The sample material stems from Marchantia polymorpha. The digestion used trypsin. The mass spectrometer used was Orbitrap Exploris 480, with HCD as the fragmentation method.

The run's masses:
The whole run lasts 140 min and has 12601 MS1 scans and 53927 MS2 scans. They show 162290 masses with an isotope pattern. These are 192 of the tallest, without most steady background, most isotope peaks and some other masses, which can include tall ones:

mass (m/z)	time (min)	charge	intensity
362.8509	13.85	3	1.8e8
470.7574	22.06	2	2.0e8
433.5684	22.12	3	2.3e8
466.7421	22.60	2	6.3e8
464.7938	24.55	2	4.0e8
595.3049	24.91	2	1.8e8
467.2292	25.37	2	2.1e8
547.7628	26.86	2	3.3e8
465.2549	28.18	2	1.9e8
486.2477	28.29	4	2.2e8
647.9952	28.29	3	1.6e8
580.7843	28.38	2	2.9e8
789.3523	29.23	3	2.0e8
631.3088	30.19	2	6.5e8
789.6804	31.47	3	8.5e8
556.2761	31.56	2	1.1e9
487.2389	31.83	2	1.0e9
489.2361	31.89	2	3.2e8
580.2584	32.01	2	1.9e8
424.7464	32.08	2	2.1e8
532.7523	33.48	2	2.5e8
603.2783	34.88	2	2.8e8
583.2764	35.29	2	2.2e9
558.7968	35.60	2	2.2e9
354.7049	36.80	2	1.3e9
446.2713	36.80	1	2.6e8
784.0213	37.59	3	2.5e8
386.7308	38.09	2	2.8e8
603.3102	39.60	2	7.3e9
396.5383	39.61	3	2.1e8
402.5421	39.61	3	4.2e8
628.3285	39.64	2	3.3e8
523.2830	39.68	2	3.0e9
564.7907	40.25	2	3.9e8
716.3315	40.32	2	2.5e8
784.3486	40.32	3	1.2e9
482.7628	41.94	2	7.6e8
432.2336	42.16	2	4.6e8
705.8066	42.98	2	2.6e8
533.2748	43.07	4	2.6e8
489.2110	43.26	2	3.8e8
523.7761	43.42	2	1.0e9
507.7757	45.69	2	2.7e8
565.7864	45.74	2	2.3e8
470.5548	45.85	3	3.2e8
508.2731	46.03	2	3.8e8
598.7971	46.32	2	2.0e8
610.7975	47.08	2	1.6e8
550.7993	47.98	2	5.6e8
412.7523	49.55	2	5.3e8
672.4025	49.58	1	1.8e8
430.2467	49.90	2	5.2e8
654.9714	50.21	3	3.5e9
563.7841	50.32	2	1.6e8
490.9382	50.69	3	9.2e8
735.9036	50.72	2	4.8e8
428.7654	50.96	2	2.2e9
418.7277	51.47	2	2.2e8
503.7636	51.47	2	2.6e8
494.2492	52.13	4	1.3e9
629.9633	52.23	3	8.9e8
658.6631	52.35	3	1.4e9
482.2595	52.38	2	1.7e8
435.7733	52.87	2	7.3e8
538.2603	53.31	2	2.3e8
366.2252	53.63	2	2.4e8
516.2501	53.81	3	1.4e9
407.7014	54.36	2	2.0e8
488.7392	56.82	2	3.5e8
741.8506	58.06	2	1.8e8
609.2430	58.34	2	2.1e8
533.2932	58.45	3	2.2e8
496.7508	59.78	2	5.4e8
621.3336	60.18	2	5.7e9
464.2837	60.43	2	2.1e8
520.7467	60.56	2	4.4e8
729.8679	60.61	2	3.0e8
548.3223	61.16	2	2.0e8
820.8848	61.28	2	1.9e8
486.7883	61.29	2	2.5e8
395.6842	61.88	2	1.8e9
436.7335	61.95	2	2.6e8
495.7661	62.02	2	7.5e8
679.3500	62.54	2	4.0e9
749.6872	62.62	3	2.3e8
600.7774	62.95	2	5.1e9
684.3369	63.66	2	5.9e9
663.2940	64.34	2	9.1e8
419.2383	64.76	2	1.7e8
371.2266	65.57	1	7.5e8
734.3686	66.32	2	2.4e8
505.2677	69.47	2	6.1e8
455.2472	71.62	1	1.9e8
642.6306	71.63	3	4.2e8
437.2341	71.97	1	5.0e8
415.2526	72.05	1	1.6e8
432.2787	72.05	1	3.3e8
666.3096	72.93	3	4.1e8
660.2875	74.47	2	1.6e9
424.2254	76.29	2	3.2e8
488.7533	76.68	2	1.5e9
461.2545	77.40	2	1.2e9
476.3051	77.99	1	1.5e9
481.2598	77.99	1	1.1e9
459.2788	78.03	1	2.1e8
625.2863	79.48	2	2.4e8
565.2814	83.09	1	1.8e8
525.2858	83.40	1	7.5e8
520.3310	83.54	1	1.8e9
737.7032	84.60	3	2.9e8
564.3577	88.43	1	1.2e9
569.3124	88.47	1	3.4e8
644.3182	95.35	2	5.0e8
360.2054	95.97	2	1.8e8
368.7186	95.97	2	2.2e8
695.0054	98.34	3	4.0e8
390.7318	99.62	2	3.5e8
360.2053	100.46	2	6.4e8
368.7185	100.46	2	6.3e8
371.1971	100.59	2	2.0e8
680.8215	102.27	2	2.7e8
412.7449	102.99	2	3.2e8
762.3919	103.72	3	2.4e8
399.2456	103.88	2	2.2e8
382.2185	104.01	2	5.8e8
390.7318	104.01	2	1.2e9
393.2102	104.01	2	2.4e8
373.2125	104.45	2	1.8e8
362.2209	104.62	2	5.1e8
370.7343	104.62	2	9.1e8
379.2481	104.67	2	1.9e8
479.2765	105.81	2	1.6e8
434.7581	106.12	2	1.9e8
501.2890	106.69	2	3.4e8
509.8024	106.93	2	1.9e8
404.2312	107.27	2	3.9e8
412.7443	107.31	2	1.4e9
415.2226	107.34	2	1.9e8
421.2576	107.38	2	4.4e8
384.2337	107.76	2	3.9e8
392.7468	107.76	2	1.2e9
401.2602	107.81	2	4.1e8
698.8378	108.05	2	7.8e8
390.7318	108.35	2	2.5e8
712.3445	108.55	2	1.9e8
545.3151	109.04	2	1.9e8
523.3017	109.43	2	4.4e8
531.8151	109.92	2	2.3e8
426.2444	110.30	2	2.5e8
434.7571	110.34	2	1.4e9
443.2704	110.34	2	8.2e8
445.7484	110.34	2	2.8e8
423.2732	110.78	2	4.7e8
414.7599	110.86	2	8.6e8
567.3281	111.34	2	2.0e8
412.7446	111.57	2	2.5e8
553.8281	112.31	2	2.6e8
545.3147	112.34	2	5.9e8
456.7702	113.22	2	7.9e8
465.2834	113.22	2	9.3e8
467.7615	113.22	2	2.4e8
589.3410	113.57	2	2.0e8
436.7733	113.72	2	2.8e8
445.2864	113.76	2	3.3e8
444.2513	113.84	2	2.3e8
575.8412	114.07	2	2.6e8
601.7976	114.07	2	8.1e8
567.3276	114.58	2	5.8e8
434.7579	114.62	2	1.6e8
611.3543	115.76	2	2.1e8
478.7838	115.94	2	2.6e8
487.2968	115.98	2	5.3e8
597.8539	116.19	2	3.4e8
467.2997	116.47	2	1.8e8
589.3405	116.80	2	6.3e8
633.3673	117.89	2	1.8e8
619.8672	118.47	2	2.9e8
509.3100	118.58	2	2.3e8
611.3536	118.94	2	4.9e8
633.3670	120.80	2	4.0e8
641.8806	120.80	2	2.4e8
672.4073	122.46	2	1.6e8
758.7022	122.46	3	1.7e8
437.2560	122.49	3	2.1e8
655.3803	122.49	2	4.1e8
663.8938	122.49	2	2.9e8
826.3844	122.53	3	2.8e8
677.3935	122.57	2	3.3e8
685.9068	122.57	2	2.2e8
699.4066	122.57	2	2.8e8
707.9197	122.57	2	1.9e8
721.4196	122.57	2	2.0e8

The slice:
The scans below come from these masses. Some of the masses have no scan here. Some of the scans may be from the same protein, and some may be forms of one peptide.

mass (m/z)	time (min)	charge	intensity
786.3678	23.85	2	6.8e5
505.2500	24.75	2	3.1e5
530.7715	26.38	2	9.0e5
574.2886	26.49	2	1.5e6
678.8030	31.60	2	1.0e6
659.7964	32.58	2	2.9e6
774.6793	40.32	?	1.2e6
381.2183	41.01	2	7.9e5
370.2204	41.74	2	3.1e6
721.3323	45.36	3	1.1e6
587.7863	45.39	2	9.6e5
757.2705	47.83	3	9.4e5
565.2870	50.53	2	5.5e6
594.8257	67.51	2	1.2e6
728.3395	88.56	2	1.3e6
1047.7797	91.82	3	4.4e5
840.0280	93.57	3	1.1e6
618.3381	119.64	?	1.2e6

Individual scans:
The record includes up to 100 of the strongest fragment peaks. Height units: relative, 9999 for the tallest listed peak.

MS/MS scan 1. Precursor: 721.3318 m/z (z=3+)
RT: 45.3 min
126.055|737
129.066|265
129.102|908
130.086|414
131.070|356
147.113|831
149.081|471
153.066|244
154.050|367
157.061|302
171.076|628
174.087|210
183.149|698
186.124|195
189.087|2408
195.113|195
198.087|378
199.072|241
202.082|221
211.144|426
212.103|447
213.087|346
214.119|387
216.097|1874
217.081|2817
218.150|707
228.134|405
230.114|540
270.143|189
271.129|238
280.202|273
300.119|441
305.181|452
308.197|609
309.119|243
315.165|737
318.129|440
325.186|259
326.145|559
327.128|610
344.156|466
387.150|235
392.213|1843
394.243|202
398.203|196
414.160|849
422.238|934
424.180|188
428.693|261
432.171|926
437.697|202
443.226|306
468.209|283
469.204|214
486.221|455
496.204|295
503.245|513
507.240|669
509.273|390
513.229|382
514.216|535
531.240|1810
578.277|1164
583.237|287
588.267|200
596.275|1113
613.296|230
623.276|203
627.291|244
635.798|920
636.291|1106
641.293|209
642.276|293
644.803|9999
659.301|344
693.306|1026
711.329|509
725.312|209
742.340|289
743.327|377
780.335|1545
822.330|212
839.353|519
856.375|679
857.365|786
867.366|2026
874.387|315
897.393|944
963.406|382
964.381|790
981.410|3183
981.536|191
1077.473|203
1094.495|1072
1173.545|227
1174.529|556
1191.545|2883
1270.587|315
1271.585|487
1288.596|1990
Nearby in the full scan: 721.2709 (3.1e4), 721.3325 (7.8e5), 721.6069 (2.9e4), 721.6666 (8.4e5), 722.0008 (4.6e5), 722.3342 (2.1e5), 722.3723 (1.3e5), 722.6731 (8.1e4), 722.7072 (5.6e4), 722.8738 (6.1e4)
Annotation: y1 +K (147.113), y2 +A (218.150), y3 +S (305.181), y4 +S (392.213), y5 +D (507.240), y6 +A (578.277), y7 +D (693.306), y8 +S (780.335), y9 +S (867.366), y10 +N (981.410), y11 +L (1094.495), y12 +P (1191.545), y12^2 (596.275), y13 +P (1288.596), y13^2 (644.803), b2 +SE (217.081), b3 +T (318.129), b4 +N (432.171), b5 +V (531.240), b6 +Q (659.301), b8 +TN (874.387), y1-H2O (129.102), y1-NH3 (130.086), y10-H2O (963.406), y10-NH3 (964.381), y11-NH3 (1077.473), y12-H2O (1173.545), y12-NH3 (1174.529), y13-H2O (1270.587), y13-H2O^2 (635.798), y13-NH3^2 (636.291), b2-H2O (199.072), b3-H2O (300.119), b4-H2O (414.160), b5-H2O (513.229), b5-NH3 (514.216), b6-H2O (641.293), b6-NH3 (642.276), b7-H2O (742.340), b8-H2O (856.375), b8-NH3 (857.365), a2 (189.087), a5 (503.245), internal NS-CO (174.087), internal PL-CO (183.149), internal NV-CO (186.124), internal PP (195.113), internal TN-H2O (198.087), internal NS (202.082), internal PL (211.144), internal NP (212.103), internal NV (214.119), internal TN (216.097), internal VQ (228.134), internal QT (230.114), internal PPL (308.197), internal TNV (315.165), internal PLN (325.186), internal QTN-H2O (326.145), internal QTN (344.156), internal NPPL (422.238), internal TNVQ (443.226), internal PPLNS (509.273), y13-H2O iso1 (1271.585)
Top hit: SETNVQTNPPLNSSDADSSAK - confident, 99%
Source protein: HTH La-type RNA-binding domain-containing protein (AXG93_3932s1120, A0A176VHF9)

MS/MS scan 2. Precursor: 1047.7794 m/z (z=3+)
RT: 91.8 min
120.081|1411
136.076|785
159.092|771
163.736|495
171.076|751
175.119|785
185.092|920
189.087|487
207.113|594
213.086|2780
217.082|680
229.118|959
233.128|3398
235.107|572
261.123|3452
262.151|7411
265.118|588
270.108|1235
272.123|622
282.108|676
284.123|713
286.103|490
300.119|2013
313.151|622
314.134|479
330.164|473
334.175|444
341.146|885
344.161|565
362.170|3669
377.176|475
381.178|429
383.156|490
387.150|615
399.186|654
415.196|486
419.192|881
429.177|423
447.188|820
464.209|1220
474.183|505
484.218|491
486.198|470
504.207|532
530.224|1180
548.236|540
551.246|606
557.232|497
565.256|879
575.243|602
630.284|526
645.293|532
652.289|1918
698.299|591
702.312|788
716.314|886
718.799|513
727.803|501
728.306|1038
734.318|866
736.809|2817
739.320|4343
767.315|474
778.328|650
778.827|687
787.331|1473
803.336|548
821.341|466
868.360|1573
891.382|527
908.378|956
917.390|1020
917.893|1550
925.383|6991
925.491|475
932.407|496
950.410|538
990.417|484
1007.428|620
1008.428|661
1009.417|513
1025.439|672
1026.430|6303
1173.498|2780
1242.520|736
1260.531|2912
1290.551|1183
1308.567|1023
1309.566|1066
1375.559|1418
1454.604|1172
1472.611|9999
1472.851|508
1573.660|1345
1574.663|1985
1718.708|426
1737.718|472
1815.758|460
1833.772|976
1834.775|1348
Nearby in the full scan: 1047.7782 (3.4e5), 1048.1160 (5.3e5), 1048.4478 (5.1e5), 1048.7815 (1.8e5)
Annotation: y1 +R (175.119), y2 +S (262.151), y3 +D (377.176), y4 +S (464.209), y5 +T (565.256), y6 +S (652.289), y7 +S (739.320), y8 +E (868.360), y9 +G (925.383), y10 +T (1026.430), y11 +F (1173.498), y12 +S (1260.531), y13 +D (1375.559), y14 +P (1472.611), y14^2 (736.809), y15 +T (1573.660), y15^2 (787.331), y17 +PY (1833.772), y17^2 (917.390), b2 +LD (229.118), b3 +T (330.164), b7 (734.318), b10 +SFG (1025.439), b13 +PDA (1308.567), y10-H2O (1008.428), y12-H2O (1242.520), y14-H2O (1454.604), y14-H2O^2 (727.803), y15-H2O^2 (778.328), y16-H2O (1718.708), y17-H2O (1815.758), y17-H2O^2 (908.378), b4-H2O (399.186), b7-H2O (716.314), b8-H2O (803.336), b9-H2O (950.410), b10-H2O (1007.428), b13-H2O (1290.551), internal TS-H2O (171.076), internal PD-CO (185.092), internal TS (189.087), internal SF-CO (207.113), internal PD (213.086), internal DT (217.082), internal PY-CO (233.128), internal SF (235.107), internal PY (261.123), internal YT (265.118), internal GPD (270.108), internal PDS-H2O (282.108), internal PDA (284.123), internal PDS (300.119), internal TPD (314.134), internal GPDA (341.146), internal PYT-H2O (344.161), internal PYT (362.170), internal PDAP (381.178), internal DAPY (447.188), internal PDSFT (548.236), imm(F) (120.081), imm(Y) (136.076), y15-H2O^2 iso1 (778.827), y17^2 iso1 (917.893), b13 iso1 (1309.566), y15 iso1 (1574.663), y17 iso1 (1834.775)
Top hit: LDTSTSESFGPDAPYTPDSFTGESSTSDSR - confident, 99%
Source protein: RING-type E3 ubiquitin transferase (AXG93_773s1470, A0A176W9Z3)

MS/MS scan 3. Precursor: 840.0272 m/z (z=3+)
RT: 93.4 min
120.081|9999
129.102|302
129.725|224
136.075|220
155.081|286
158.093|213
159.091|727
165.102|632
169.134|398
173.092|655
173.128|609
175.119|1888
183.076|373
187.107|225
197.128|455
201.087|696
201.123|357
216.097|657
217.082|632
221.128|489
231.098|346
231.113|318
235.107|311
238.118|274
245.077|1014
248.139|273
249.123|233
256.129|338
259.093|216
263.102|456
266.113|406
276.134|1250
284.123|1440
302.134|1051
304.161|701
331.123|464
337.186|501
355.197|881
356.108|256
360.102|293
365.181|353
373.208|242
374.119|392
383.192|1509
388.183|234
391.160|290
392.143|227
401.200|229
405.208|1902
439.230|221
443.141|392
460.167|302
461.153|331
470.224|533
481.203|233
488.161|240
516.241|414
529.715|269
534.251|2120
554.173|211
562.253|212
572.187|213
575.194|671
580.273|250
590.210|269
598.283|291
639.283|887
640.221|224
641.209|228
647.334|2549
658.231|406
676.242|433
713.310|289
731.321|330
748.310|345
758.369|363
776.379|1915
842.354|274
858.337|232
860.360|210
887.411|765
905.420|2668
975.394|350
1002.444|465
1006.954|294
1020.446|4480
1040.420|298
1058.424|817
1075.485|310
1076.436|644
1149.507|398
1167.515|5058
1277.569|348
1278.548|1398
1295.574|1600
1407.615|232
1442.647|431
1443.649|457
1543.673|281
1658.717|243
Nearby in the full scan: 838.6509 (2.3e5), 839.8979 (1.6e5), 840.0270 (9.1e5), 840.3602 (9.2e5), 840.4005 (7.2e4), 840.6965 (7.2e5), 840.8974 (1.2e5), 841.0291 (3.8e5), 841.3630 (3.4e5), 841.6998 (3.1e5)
Annotation: y1 +R (175.119), y2 +E (304.161), y3 +T (405.208), y4 +E (534.251), y5 +L (647.334), y6 +E (776.379), y7 +E (905.420), y8 +D (1020.446), y9 +F (1167.515), y10 +Q (1295.574), y11 +F (1442.647), y13 +DT (1658.717), b2 +EA (201.087), b3 +T (302.134), b4 +V (401.200), b7 +SQD (731.321), b8 +E (860.360), b9 +D (975.394), b10 +T (1076.436), y1-NH3 (158.093), y3-NH3 (388.183), y4-H2O (516.241), y6-H2O (758.369), y7-H2O (887.411), y8-H2O (1002.444), y9-H2O (1149.507), y10-H2O (1277.569), y10-NH3 (1278.548), y10-H2O^2 (639.283), b2-H2O (183.076), b3-H2O (284.123), b4-H2O (383.192), b5-H2O (470.224), b6-H2O (598.283), b7-H2O (713.310), b8-H2O (842.354), b10-H2O (1058.424), a2 (173.092), a4 (373.208), internal TV-CO (173.128), internal VS (187.107), internal TV (201.123), internal SQ (216.097), internal DT (217.082), internal TF-CO (221.128), internal ET (231.098), internal TF-H2O (231.113), internal FD-CO (235.107), internal DE (245.077), internal FQ-CO (248.139), internal TF (249.123), internal EE (259.093), internal FD (263.102), internal FQ (276.134), internal SQD (331.123), internal DEE-H2O (356.108), internal DED (360.102), internal DEE (374.119), internal QFD (391.160), internal FDE (392.143), internal SQDE (460.167), internal DEDT (461.153), internal QDED (488.161), imm(F) (120.081), y11 iso1 (1443.649)
Top hit: EATVSQDEDTFQFDEELETER - confident, 99%
Source protein: HTH La-type RNA-binding domain-containing protein (AXG93_3932s1120, A0A176VHF9)

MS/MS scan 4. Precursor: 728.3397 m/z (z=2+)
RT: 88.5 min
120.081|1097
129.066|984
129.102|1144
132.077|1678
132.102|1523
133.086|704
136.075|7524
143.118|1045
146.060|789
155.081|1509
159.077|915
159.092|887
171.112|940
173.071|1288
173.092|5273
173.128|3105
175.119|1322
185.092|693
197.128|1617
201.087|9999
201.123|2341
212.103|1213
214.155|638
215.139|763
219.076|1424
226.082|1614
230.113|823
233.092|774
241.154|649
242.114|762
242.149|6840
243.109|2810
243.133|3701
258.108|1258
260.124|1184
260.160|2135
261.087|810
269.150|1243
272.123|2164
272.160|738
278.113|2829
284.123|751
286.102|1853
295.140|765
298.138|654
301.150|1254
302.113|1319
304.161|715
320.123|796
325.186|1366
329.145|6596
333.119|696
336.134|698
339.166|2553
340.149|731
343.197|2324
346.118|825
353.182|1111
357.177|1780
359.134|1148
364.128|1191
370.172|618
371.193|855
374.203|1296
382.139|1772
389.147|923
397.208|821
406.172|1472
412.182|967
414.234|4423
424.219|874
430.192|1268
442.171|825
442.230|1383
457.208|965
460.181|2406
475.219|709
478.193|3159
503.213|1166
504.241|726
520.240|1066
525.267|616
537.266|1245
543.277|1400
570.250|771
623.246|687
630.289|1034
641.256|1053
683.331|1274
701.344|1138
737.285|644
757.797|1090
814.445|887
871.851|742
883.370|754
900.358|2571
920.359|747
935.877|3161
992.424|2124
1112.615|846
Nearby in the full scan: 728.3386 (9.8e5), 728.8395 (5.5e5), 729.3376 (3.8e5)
Annotation: no assignments
Top hit: no reliable match

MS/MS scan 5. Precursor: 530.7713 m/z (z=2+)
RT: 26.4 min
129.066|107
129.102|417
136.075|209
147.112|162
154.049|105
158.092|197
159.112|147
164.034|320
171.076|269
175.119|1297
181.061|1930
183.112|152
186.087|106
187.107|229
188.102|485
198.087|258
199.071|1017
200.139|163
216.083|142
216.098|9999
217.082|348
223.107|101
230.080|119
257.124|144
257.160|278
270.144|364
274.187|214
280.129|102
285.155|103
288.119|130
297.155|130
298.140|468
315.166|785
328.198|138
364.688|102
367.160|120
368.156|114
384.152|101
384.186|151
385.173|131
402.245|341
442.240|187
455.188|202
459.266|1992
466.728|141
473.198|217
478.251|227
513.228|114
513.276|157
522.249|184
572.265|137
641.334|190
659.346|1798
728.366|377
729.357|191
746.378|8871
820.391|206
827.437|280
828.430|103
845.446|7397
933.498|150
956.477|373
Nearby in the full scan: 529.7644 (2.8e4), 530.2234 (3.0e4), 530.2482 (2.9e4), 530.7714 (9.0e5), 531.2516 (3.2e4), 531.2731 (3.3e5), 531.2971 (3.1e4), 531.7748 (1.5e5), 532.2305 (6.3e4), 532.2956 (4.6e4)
Annotation: y1 +R (175.119), y2 +V (274.187), y4 +GA (402.245), y5 +G (459.266), y7 +EA (659.346), y8 +S (746.378), y9 +V (845.446), b2 +SQ (216.098), b3 +V (315.166), y1-NH3 (158.092), y2-NH3 (257.160), y3-NH3 (328.198), y5-NH3 (442.240), y6-NH3 (513.276), y7-H2O (641.334), y8-H2O (728.366), y8-NH3 (729.357), y8-H2O^2 (364.688), y9-H2O (827.437), y10-NH3 (956.477), y10-H2O^2 (478.251), b2-H2O (198.087), b2-NH3 (199.071), b3-H2O (297.155), b3-NH3 (298.140), b4-H2O (384.186), b4-NH3 (385.173), b5-H2O (513.228), a2 (188.102), internal AG (129.066), internal VS-CO (159.112), internal AGG (186.087), internal VS (187.107), internal SE (217.082), internal AGGA (257.124), internal GGAV (285.155), internal SEA (288.119)
Top hit: SQVSEAGGAVR - confident, 99%
Source protein: HTH La-type RNA-binding domain-containing protein (AXG93_3932s1120, A0A176VHF9)

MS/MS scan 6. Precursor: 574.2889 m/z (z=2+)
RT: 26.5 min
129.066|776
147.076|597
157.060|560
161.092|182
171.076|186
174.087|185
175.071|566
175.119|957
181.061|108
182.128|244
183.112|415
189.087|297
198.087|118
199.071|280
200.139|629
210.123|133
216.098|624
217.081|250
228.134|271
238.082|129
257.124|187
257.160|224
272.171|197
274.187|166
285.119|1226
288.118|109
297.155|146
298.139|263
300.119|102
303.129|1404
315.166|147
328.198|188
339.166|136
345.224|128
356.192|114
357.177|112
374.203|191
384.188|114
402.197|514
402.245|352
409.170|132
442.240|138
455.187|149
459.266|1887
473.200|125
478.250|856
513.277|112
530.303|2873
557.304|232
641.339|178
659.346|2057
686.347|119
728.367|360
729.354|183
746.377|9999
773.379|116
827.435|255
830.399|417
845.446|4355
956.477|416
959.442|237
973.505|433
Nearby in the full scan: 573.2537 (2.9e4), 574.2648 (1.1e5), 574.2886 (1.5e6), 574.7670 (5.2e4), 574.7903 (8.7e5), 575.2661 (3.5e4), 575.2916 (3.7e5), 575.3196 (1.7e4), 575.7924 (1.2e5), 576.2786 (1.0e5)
Relative to scan 5, this peptide measures about 87.04 Da heavier. Recurring here: scan 5's y1, y2, y4, y5, y7, y8 and y9. Moved by the same mass: that scan's b2 to 303.129 (b3 here), b3 to 402.197 (b4 here).
Annotation: y1 +R (175.119), y2 +V (274.187), y3 +A (345.224), y4 +G (402.245), y5 +G (459.266), y6 +A (530.303), y7 +E (659.346), y8 +S (746.377), y9 +V (845.446), y10 +Q (973.505), b2 +SS (175.071), b3 +Q (303.129), b4 +V (402.197), y2-NH3 (257.160), y3-NH3 (328.198), y5-NH3 (442.240), y6-NH3 (513.277), y7-H2O (641.339), y8-H2O (728.367), y8-NH3 (729.354), y9-H2O (827.435), y10-NH3 (956.477), y10-H2O^2 (478.250), b2-H2O (157.060), b3-H2O (285.119), b4-H2O (384.188), a2 (147.076), a4 (374.203), internal AG (129.066), internal SE-CO (189.087), internal SQ-H2O (198.087), internal SE-H2O (199.071), internal QV-CO (200.139), internal SQ (216.098), internal SE (217.081), internal QV (228.134), internal AGGA (257.124), internal SEA (288.118), internal SQV-H2O (297.155), internal SQV (315.166)
Top hit: SSQVSEAGGAVR - confident, 99%
Source protein: HTH La-type RNA-binding domain-containing protein (AXG93_3932s1120, A0A176VHF9)

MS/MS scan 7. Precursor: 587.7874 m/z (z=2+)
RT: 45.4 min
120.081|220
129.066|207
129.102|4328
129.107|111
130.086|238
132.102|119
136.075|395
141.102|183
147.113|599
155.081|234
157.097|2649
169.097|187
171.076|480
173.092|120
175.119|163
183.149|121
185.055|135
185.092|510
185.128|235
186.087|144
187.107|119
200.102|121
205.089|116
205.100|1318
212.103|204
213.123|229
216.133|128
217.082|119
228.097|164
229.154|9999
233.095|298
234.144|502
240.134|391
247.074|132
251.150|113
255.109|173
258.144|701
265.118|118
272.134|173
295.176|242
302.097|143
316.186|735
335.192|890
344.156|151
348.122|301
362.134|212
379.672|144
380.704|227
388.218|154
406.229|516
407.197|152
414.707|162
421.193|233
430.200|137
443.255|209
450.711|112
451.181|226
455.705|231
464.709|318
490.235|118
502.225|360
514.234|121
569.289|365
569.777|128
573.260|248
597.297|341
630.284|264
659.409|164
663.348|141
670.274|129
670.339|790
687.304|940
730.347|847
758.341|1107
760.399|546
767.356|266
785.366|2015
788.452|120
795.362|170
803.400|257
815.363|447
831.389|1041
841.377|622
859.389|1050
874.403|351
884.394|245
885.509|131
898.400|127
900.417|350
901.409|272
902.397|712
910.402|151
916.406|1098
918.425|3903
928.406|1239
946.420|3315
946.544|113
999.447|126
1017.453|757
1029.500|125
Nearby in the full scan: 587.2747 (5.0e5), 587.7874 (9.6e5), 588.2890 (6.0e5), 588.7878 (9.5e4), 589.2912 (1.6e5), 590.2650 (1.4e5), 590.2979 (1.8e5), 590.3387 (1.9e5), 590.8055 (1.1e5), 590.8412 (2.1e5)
Annotation: y1 +L (132.102), y2 +P (229.154), y3 +S (316.186), b2 +DR (272.134), b4 +TE (502.225), b5 +A (573.260), b6 +G (630.284), b7 +G (687.304), b7^2 (344.156), b8 +A (758.341), b8^2 (379.672), b9 +T (859.389), b9^2 (430.200), b10 +S (946.420), b2-NH3 (255.109), b7-NH3 (670.274), b9-H2O (841.377), b9-H2O^2 (421.193), b10-H2O (928.406), b10-H2O^2 (464.709), a8 (730.347), a9 (831.389), a10 (918.425), internal AGG (186.087)
Top hit: DRTEAGGATSPL - confident, 99%
Source protein: HTH La-type RNA-binding domain-containing protein (AXG93_3932s1120, A0A176VHF9)

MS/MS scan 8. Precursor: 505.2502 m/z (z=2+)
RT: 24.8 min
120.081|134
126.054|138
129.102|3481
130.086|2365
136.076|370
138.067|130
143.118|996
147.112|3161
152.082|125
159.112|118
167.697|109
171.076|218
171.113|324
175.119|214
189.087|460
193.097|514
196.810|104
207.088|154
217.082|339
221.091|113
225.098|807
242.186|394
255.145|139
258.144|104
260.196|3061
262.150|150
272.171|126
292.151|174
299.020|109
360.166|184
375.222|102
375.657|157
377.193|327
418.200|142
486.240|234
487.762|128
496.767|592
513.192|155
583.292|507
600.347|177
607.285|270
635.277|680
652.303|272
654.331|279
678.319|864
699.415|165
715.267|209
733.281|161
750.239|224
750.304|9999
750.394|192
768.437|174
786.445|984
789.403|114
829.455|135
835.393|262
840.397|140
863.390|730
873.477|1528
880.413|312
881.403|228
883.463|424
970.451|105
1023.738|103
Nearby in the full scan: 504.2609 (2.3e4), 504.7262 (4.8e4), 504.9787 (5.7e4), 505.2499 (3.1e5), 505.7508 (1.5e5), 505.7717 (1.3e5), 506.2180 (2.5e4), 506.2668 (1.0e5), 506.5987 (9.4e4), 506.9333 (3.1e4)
Annotation: y1 +K (147.112), y2 +L (260.196), y3 +D (375.222), y6 +REE (789.403), b2 +GY (221.091), b3 +R (377.193), b5 +EE (635.277), b6 +D (750.304), b6^2 (375.657), b7 +L (863.390), y1-H2O (129.102), y1-NH3 (130.086), y2-H2O (242.186), b3-NH3 (360.166), b6-NH3 (733.281), a2 (193.097), a5 (607.285), a7 (835.393), imm(Y) (136.076)
Top hit: GYREEDLK - confident, 99%
Source protein: Lipoxygenase (AXG93_223s1240, A0A176W5H8)

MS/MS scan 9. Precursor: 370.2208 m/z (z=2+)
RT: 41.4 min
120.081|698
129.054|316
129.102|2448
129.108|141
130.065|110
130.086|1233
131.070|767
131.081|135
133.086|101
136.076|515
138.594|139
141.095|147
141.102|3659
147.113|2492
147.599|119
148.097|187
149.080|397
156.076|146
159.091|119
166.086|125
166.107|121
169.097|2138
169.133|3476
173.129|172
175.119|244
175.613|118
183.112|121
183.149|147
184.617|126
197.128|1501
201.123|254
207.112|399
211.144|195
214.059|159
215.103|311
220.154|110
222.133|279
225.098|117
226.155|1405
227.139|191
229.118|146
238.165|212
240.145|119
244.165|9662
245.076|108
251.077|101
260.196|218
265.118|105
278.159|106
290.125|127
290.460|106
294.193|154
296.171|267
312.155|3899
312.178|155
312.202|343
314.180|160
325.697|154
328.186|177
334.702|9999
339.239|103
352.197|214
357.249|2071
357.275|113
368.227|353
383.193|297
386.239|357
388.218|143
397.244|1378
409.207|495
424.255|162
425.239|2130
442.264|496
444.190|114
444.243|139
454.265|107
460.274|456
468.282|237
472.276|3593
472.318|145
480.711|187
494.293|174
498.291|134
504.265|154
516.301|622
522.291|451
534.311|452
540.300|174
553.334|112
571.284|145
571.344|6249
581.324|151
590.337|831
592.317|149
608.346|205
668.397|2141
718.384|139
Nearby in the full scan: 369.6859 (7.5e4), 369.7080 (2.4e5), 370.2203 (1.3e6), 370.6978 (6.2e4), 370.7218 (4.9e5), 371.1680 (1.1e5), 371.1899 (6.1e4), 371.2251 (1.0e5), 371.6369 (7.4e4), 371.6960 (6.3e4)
Annotation: y1 +K (147.113), y2 +P (244.165), y3 +L (357.249), y4 +D (472.276), y5 +V (571.344), y6 +P (668.397), y6^2 (334.702), b2 +AP (169.097), b4 +VD (383.193), y1-H2O (129.102), y1-NH3 (130.086), y2-H2O (226.155), y2-NH3 (227.139), y3-H2O (339.239), y4-H2O (454.265), y5-H2O (553.334), y6-H2O^2 (325.697), a2 (141.102), internal PV-CO (169.133), internal LP-CO (183.149), internal PV (197.128), internal DL-CO (201.123), internal LP (211.144), internal VD (215.103), internal DL (229.118), internal PVD (312.155), internal VDL (328.186), internal PVDL (425.239), internal PVDLP (522.291)
Top hit: APVDLPK - confident, 99%
Source protein: HTH La-type RNA-binding domain-containing protein (AXG93_3932s1120, A0A176VHF9)

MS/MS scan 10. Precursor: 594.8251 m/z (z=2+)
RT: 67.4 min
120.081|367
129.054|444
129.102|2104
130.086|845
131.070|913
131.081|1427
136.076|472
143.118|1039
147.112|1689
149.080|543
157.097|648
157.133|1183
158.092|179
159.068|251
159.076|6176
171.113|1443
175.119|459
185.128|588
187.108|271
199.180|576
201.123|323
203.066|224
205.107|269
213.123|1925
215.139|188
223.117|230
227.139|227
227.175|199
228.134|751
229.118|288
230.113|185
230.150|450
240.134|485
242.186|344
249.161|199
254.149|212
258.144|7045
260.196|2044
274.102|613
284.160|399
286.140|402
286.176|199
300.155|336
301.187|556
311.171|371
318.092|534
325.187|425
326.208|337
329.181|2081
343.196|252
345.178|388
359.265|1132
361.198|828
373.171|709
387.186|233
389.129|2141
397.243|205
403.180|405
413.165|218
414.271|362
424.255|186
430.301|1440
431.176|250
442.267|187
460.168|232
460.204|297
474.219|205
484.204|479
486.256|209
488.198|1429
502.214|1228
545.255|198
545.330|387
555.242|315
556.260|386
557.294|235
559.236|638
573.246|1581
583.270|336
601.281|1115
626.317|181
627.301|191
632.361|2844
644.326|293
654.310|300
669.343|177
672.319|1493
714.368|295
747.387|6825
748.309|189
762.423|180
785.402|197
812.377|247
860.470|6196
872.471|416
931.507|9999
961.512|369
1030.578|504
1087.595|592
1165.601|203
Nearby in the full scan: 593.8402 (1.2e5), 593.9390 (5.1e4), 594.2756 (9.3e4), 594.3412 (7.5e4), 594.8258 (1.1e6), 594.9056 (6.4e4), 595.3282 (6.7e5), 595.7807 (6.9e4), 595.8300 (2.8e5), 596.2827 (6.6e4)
Annotation: y1 +K (147.112), y2 +L (260.196), y3 +V (359.265), y4 +A (430.301), y5 +D (545.330), y6 +S (632.361), y7 +D (747.387), y8 +L (860.470), y9 +A (931.507), y10 +V (1030.578), y11 +G (1087.595), b2 +TG (159.076), b3 +V (258.144), b4 +A (329.181), b5 +L (442.267), b6 +D (557.294), b7 +S (644.326), y1-H2O (129.102), y1-NH3 (130.086), y2-H2O (242.186), b3-H2O (240.134), b4-H2O (311.171), b5-H2O (424.255), b7-H2O (626.317), b9-H2O (812.377), a2 (131.081), a3 (230.150), a4 (301.187), a5 (414.271), internal VA-CO (143.118), internal GV (157.097), internal AL-CO (157.133), internal VA (171.113), internal AL (185.128), internal LD-CO (201.123), internal DS (203.066), internal GVA (228.134), internal LD (229.118), internal SDA (274.102), internal DAV (286.140), internal ALD (300.155), internal DSD (318.092), internal SDAV (373.171), internal ALDS (387.186), internal DSDA (389.129), internal LDSD (431.176)
Top hit: TGVALDSDAVLK - confident, 99%
Source protein: RING-type E3 ubiquitin transferase (AXG93_773s1470, A0A176W9Z3)

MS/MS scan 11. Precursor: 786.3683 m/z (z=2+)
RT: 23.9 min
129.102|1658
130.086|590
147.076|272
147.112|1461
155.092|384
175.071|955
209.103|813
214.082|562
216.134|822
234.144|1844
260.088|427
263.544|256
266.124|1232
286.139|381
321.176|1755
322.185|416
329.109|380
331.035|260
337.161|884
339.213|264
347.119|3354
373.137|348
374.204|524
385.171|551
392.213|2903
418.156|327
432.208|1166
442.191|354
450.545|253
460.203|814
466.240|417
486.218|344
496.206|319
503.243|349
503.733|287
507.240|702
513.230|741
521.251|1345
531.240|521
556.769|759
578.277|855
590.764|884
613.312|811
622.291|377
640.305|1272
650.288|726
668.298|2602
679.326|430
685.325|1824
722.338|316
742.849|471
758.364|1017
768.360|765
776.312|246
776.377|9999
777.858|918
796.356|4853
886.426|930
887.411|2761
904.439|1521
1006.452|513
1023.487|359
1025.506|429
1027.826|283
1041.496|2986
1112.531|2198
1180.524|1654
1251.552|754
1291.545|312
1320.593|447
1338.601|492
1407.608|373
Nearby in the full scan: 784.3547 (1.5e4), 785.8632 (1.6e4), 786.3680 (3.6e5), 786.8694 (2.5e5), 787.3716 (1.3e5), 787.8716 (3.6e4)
Annotation: y1 +K (147.112), y2 +S (234.144), y3 +S (321.176), y4 +A (392.213), y5 +D (507.240), y6 +A (578.277), y7 +T (679.326), y8 +P (776.377), y9 +Q (904.439), y10 +H (1041.496), y10^2 (521.251), y11 +A (1112.531), y11^2 (556.769), y12^2 +I (613.312), y15^2 +SGD (742.849), b2 +SS (175.071), b4 +GD (347.119), b5 +I (460.203), b6 +A (531.240), b7 +H (668.298), b8 +Q (796.356), b12 (1180.524), b12^2 (590.764), b13 +A (1251.552), b14 +S (1338.601), y1-H2O (129.102), y1-NH3 (130.086), y2-H2O (216.134), y4-H2O (374.204), y8-H2O (758.364), y9-H2O (886.426), y9-NH3 (887.411), y10-H2O (1023.487), b3-H2O (214.082), b4-H2O (329.109), b5-H2O (442.191), b6-H2O (513.230), b7-H2O (650.288), b15-H2O (1407.608), a2 (147.076), a5 (432.208), a6 (503.243), a7 (640.305), a8 (768.360), precursor-NH3^2 (777.858), internal AH (209.103), internal SGD (260.088), internal HQ (266.124), internal GDI (286.139), internal IAH (322.185), internal AHQ (337.161), internal PTAD (385.171)
Top hit: SSGDIAHQPTADASSK - confident, 99%
Source protein: HTH La-type RNA-binding domain-containing protein (AXG93_3932s1120, A0A176VHF9)

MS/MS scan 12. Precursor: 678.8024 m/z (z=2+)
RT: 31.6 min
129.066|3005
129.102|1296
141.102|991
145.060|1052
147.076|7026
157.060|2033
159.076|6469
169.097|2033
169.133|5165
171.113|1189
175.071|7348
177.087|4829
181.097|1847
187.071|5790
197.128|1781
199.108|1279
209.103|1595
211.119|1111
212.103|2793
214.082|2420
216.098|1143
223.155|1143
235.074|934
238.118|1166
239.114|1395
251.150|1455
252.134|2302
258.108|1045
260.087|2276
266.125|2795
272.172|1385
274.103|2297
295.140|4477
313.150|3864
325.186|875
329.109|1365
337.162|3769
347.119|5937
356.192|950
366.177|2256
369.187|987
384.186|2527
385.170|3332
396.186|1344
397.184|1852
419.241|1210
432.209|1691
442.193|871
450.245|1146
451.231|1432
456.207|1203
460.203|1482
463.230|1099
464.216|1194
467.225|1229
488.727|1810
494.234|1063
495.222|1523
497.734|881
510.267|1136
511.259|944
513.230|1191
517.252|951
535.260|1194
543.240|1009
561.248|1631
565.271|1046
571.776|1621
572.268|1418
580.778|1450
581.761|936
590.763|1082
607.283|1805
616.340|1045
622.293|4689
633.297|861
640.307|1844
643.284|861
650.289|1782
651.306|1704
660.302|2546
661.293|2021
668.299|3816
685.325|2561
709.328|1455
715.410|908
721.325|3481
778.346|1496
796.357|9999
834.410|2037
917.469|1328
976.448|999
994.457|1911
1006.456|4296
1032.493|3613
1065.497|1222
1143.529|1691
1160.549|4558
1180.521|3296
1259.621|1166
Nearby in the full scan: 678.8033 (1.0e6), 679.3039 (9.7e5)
Against scan 11, this peptide measures about 215.13 Da lighter. The peaks in common include that scan's b2, b4, b5, b7, b8, b12 and b12^2. Shifted by that mass: that scan's y4 to 177.087 (y2 here), y8 to 561.248 (y6 here).
Annotation: y2 +AS (177.087), y6 (561.248), b2 +SS (175.071), b4 +GD (347.119), b5 +I (460.203), b7 +AH (668.299), b8 +Q (796.357), b10 +PT (994.457), b10^2 (497.734), b11 +A (1065.497), b12 +D (1180.521), b12^2 (590.763), y2-H2O (159.076), y3-H2O (274.103), y6-H2O (543.240), b2-H2O (157.060), b3-H2O (214.082), b4-H2O (329.109), b5-H2O (442.193), b6-H2O (513.230), b7-H2O (650.289), b8-H2O (778.346), b10-H2O (976.448), b10-H2O^2 (488.727), b12-H2O^2 (581.761), a2 (147.076), a5 (432.209), a7 (640.307), internal ADA (258.108), internal SGD (260.087), internal AHQ (337.162), internal PTAD (385.170), internal IAHQ (450.245), internal PTADA (456.207)
Top hit: SSGDIAHQPTADAS - confident, 99%
Source protein: HTH La-type RNA-binding domain-containing protein (AXG93_3932s1120, A0A176VHF9)

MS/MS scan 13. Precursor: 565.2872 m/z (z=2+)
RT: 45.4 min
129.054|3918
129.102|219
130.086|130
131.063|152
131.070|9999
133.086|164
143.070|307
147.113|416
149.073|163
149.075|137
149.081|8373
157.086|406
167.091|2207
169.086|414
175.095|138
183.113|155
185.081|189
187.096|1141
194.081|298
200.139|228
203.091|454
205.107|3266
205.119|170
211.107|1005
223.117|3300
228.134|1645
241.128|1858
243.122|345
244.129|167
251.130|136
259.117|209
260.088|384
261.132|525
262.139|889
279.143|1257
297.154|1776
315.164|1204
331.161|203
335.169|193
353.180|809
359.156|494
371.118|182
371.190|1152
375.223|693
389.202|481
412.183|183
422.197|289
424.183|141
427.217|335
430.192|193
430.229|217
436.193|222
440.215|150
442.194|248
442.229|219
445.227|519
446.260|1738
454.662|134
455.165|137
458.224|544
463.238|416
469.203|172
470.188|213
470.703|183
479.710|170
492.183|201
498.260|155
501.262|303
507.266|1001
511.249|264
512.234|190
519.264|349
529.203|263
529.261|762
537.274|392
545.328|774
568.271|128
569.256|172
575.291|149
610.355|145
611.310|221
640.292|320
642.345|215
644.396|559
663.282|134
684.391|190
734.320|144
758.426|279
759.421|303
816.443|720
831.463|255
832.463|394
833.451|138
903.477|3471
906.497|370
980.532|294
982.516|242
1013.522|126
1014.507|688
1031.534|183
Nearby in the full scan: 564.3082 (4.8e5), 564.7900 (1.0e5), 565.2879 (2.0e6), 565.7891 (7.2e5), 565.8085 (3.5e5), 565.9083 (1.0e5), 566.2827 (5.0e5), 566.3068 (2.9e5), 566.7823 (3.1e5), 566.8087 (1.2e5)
Annotation: no assignments
Top hit: unidentified
Seems to contain ions of: VQSGDVVAIDK (2+), giving y1 (147.113), b2 (228.134), y2 (262.139), b3 (315.164), y3 (375.223), y4 (446.260), y5 (545.328), y6 (644.396), y7 (759.421), y8 (816.443), y9 (903.477), y10 (1031.534)

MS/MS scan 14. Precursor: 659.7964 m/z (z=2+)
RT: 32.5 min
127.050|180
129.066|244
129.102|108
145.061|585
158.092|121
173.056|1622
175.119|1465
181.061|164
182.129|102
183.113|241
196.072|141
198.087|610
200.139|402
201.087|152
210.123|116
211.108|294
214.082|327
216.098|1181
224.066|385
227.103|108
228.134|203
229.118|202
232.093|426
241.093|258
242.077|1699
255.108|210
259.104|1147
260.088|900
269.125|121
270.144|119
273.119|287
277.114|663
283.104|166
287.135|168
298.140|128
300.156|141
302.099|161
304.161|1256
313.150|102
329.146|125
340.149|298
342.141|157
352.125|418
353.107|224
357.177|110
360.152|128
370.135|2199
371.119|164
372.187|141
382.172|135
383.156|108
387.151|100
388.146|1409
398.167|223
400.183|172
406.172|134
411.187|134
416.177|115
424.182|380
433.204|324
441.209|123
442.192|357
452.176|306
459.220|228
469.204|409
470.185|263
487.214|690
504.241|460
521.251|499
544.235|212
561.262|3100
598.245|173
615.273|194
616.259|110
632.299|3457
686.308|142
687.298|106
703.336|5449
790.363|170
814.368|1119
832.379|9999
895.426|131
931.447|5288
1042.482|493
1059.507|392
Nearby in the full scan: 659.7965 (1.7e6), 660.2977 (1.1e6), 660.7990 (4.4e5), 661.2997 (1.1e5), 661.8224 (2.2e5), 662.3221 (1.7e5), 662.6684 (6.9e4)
Annotation: y1 +R (175.119), y2 +E (304.161), y3 +E (433.204), y4 +A (504.241), y5 +G (561.262), y6 +A (632.299), y7 +A (703.336), y8 +E (832.379), y9 +V (931.447), y10 +Q (1059.507), b2 +DG (173.056), b3 +S (260.088), b4 +Q (388.146), b5 +V (487.214), b6 +E (616.259), b7 +A (687.298), y1-NH3 (158.092), y2-NH3 (287.135), y3-NH3 (416.177), y5-NH3 (544.235), y6-NH3 (615.273), y7-NH3 (686.308), y8-H2O (814.368), y10-NH3 (1042.482), y10-H2O^2 (521.251), b3-H2O (242.077), b4-H2O (370.135), b4-NH3 (371.119), b5-H2O (469.204), b5-NH3 (470.185), b6-H2O (598.245), a2 (145.061), a3 (232.093), a4 (360.152), a5 (459.220), internal AG (129.066), internal SQ-H2O (198.087), internal QV-CO (200.139), internal EA (201.087), internal VE-H2O (211.108), internal SQ (216.098), internal QV (228.134), internal VE (229.118), internal GSQ-H2O (255.108), internal GSQ (273.119), internal VEA (300.156), internal EAAG (329.146), internal QVE (357.177), internal GSQV (372.187), internal GAEE (387.151)
Top hit: DGSQVEAAGAEER - confident, 99%
Source protein: HTH La-type RNA-binding domain-containing protein (AXG93_3932s1120, A0A176VHF9)

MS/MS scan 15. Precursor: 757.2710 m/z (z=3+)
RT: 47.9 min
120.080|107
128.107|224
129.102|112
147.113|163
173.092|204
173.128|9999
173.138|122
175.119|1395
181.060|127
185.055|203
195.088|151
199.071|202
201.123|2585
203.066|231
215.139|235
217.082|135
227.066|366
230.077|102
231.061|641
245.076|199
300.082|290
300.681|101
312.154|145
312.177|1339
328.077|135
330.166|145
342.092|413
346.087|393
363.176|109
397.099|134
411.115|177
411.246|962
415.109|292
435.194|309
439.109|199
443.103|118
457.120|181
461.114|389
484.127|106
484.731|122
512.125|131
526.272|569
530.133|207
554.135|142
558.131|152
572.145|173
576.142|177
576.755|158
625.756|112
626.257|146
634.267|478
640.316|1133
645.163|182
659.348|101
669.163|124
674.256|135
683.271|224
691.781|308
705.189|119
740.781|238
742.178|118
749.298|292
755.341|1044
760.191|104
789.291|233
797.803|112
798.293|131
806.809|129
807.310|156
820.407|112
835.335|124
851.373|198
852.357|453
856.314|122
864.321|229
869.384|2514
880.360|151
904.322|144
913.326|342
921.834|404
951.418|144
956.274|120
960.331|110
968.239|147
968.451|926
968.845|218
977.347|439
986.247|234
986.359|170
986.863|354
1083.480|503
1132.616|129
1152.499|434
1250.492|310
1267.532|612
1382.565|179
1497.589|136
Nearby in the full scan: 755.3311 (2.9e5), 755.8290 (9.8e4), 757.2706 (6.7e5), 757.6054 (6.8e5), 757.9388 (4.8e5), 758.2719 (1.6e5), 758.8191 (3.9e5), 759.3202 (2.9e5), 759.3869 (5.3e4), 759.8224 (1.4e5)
Annotation: y1 +R (175.119), y2 +H (312.177), y3 +V (411.246), y4 +D (526.272), y5 +N (640.316), y6 +D (755.341), y7 +N (869.384), y7^2 (435.194), y8 +V (968.451), y8^2 (484.731), y9 +D (1083.480), b2 +SL (201.123), b3 +E (330.166), y7-H2O (851.373), y7-NH3 (852.357), y8-NH3 (951.418), y10-H3PO4 (1152.499), y10-H3PO4^2 (576.755), y11-H3PO4 (1267.532), y11-H3PO4^2 (634.267), y11-H2O^2 (674.256), y12-H3PO4 (1382.565), y12-H3PO4^2 (691.781), y13-H3PO4 (1497.589), y13-H3PO4^2 (749.298), y14-H3PO4^2 (806.809), y15-H3PO4^2 (864.321), y16-H3PO4^2 (921.834), y17-H3PO4^2 (986.359), b3-H2O (312.154), a2 (173.128), internal DD-CO (203.066), internal ED-CO (217.082), internal ED-H2O (227.066), internal ND (230.077), internal DD (231.061), internal ED (245.076), internal DDD (346.087), internal DDDD (461.114), y14-H3PO4^2 iso1 (807.310), y17-H3PO4^2 iso1 (986.863)
Top hit: SLEDDDDDDS[+79.9663]DVNDNDVHR - confident, 99%
Source protein: HTH La-type RNA-binding domain-containing protein (AXG93_3932s1120, A0A176VHF9)

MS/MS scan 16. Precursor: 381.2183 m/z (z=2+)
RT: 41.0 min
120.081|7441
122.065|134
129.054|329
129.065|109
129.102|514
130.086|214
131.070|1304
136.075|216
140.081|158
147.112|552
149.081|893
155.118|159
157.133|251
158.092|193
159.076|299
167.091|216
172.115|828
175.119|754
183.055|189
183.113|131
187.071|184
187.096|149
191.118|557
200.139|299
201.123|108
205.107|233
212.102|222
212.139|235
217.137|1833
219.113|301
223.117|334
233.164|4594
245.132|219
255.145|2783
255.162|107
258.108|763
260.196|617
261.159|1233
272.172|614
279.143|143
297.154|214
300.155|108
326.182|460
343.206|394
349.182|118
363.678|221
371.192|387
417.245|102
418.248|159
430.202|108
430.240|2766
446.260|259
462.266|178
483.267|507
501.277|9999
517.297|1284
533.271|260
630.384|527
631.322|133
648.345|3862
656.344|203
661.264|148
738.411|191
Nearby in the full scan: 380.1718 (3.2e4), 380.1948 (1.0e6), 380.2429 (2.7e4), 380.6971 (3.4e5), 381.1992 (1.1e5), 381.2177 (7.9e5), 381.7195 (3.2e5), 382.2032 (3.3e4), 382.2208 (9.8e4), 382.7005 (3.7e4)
Annotation: y1 +R (175.119), y2 +P (272.172), y3 +A (343.206), y4 +S (430.240), y5 +A (501.277), y6 +F (648.345), b2 +LF (261.159), y1-NH3 (158.092), y2-NH3 (255.145), y3-NH3 (326.182), y5-H2O (483.267), y6-NH3 (631.322), a2 (233.164), internal AS (159.076), internal FA-CO (191.118), internal FA (219.113), imm(F) (120.081)
Top hit: LFASAPR - confident, 99%
Source protein: HTH La-type RNA-binding domain-containing protein (AXG93_3932s1120, A0A176VHF9)

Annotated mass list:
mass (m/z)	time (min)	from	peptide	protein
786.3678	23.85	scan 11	SSGDIAHQPTADASSK	HTH La-type RNA-binding domain-containing protein (A0A176VHF9)
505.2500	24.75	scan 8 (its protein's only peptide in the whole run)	GYREEDLK	Lipoxygenase (A0A176W5H8) (rests on one peptide)
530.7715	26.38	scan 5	SQVSEAGGAVR	HTH La-type RNA-binding domain-containing protein (A0A176VHF9)
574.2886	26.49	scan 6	SSQVSEAGGAVR	HTH La-type RNA-binding domain-containing protein (A0A176VHF9)
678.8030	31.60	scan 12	SSGDIAHQPTADAS	HTH La-type RNA-binding domain-containing protein (A0A176VHF9)
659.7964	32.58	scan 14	DGSQVEAAGAEER	HTH La-type RNA-binding domain-containing protein (A0A176VHF9)
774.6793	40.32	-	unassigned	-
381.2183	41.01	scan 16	LFASAPR	HTH La-type RNA-binding domain-containing protein (A0A176VHF9)
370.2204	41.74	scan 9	APVDLPK	HTH La-type RNA-binding domain-containing protein (A0A176VHF9)
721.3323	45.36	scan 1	SETNVQTNPPLNSSDADSSAK	HTH La-type RNA-binding domain-containing protein (A0A176VHF9)
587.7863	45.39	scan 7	DRTEAGGATSPL	HTH La-type RNA-binding domain-containing protein (A0A176VHF9)
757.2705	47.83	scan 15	SLEDDDDDDS[+79.9663]DVNDNDVHR	HTH La-type RNA-binding domain-containing protein (A0A176VHF9)
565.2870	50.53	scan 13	unassigned	-
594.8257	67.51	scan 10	TGVALDSDAVLK	RING-type E3 ubiquitin transferase (A0A176W9Z3)
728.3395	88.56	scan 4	unassigned	-
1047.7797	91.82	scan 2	LDTSTSESFGPDAPYTPDSFTGESSTSDSR	RING-type E3 ubiquitin transferase (A0A176W9Z3)
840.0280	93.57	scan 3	EATVSQDEDTFQFDEELETER	HTH La-type RNA-binding domain-containing protein (A0A176VHF9)
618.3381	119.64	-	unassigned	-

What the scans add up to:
- Scans 1, 3, 5, 6, 7, 9, 11, 12, 14, 15 and 16: 11 peptides of HTH La-type RNA-binding domain-containing protein (AXG93_3932s1120, A0A176VHF9). These scans cover residues 186-198, 260-266, 604-640, 723-734, 816-836, 848-866, 993-999 and 1259-1270 of its 1289 residues.
- Scans 2 and 10: 2 peptides of RING-type E3 ubiquitin transferase (AXG93_773s1470, A0A176W9Z3). These scans cover residues 187-198 and 236-265 of its 731 residues.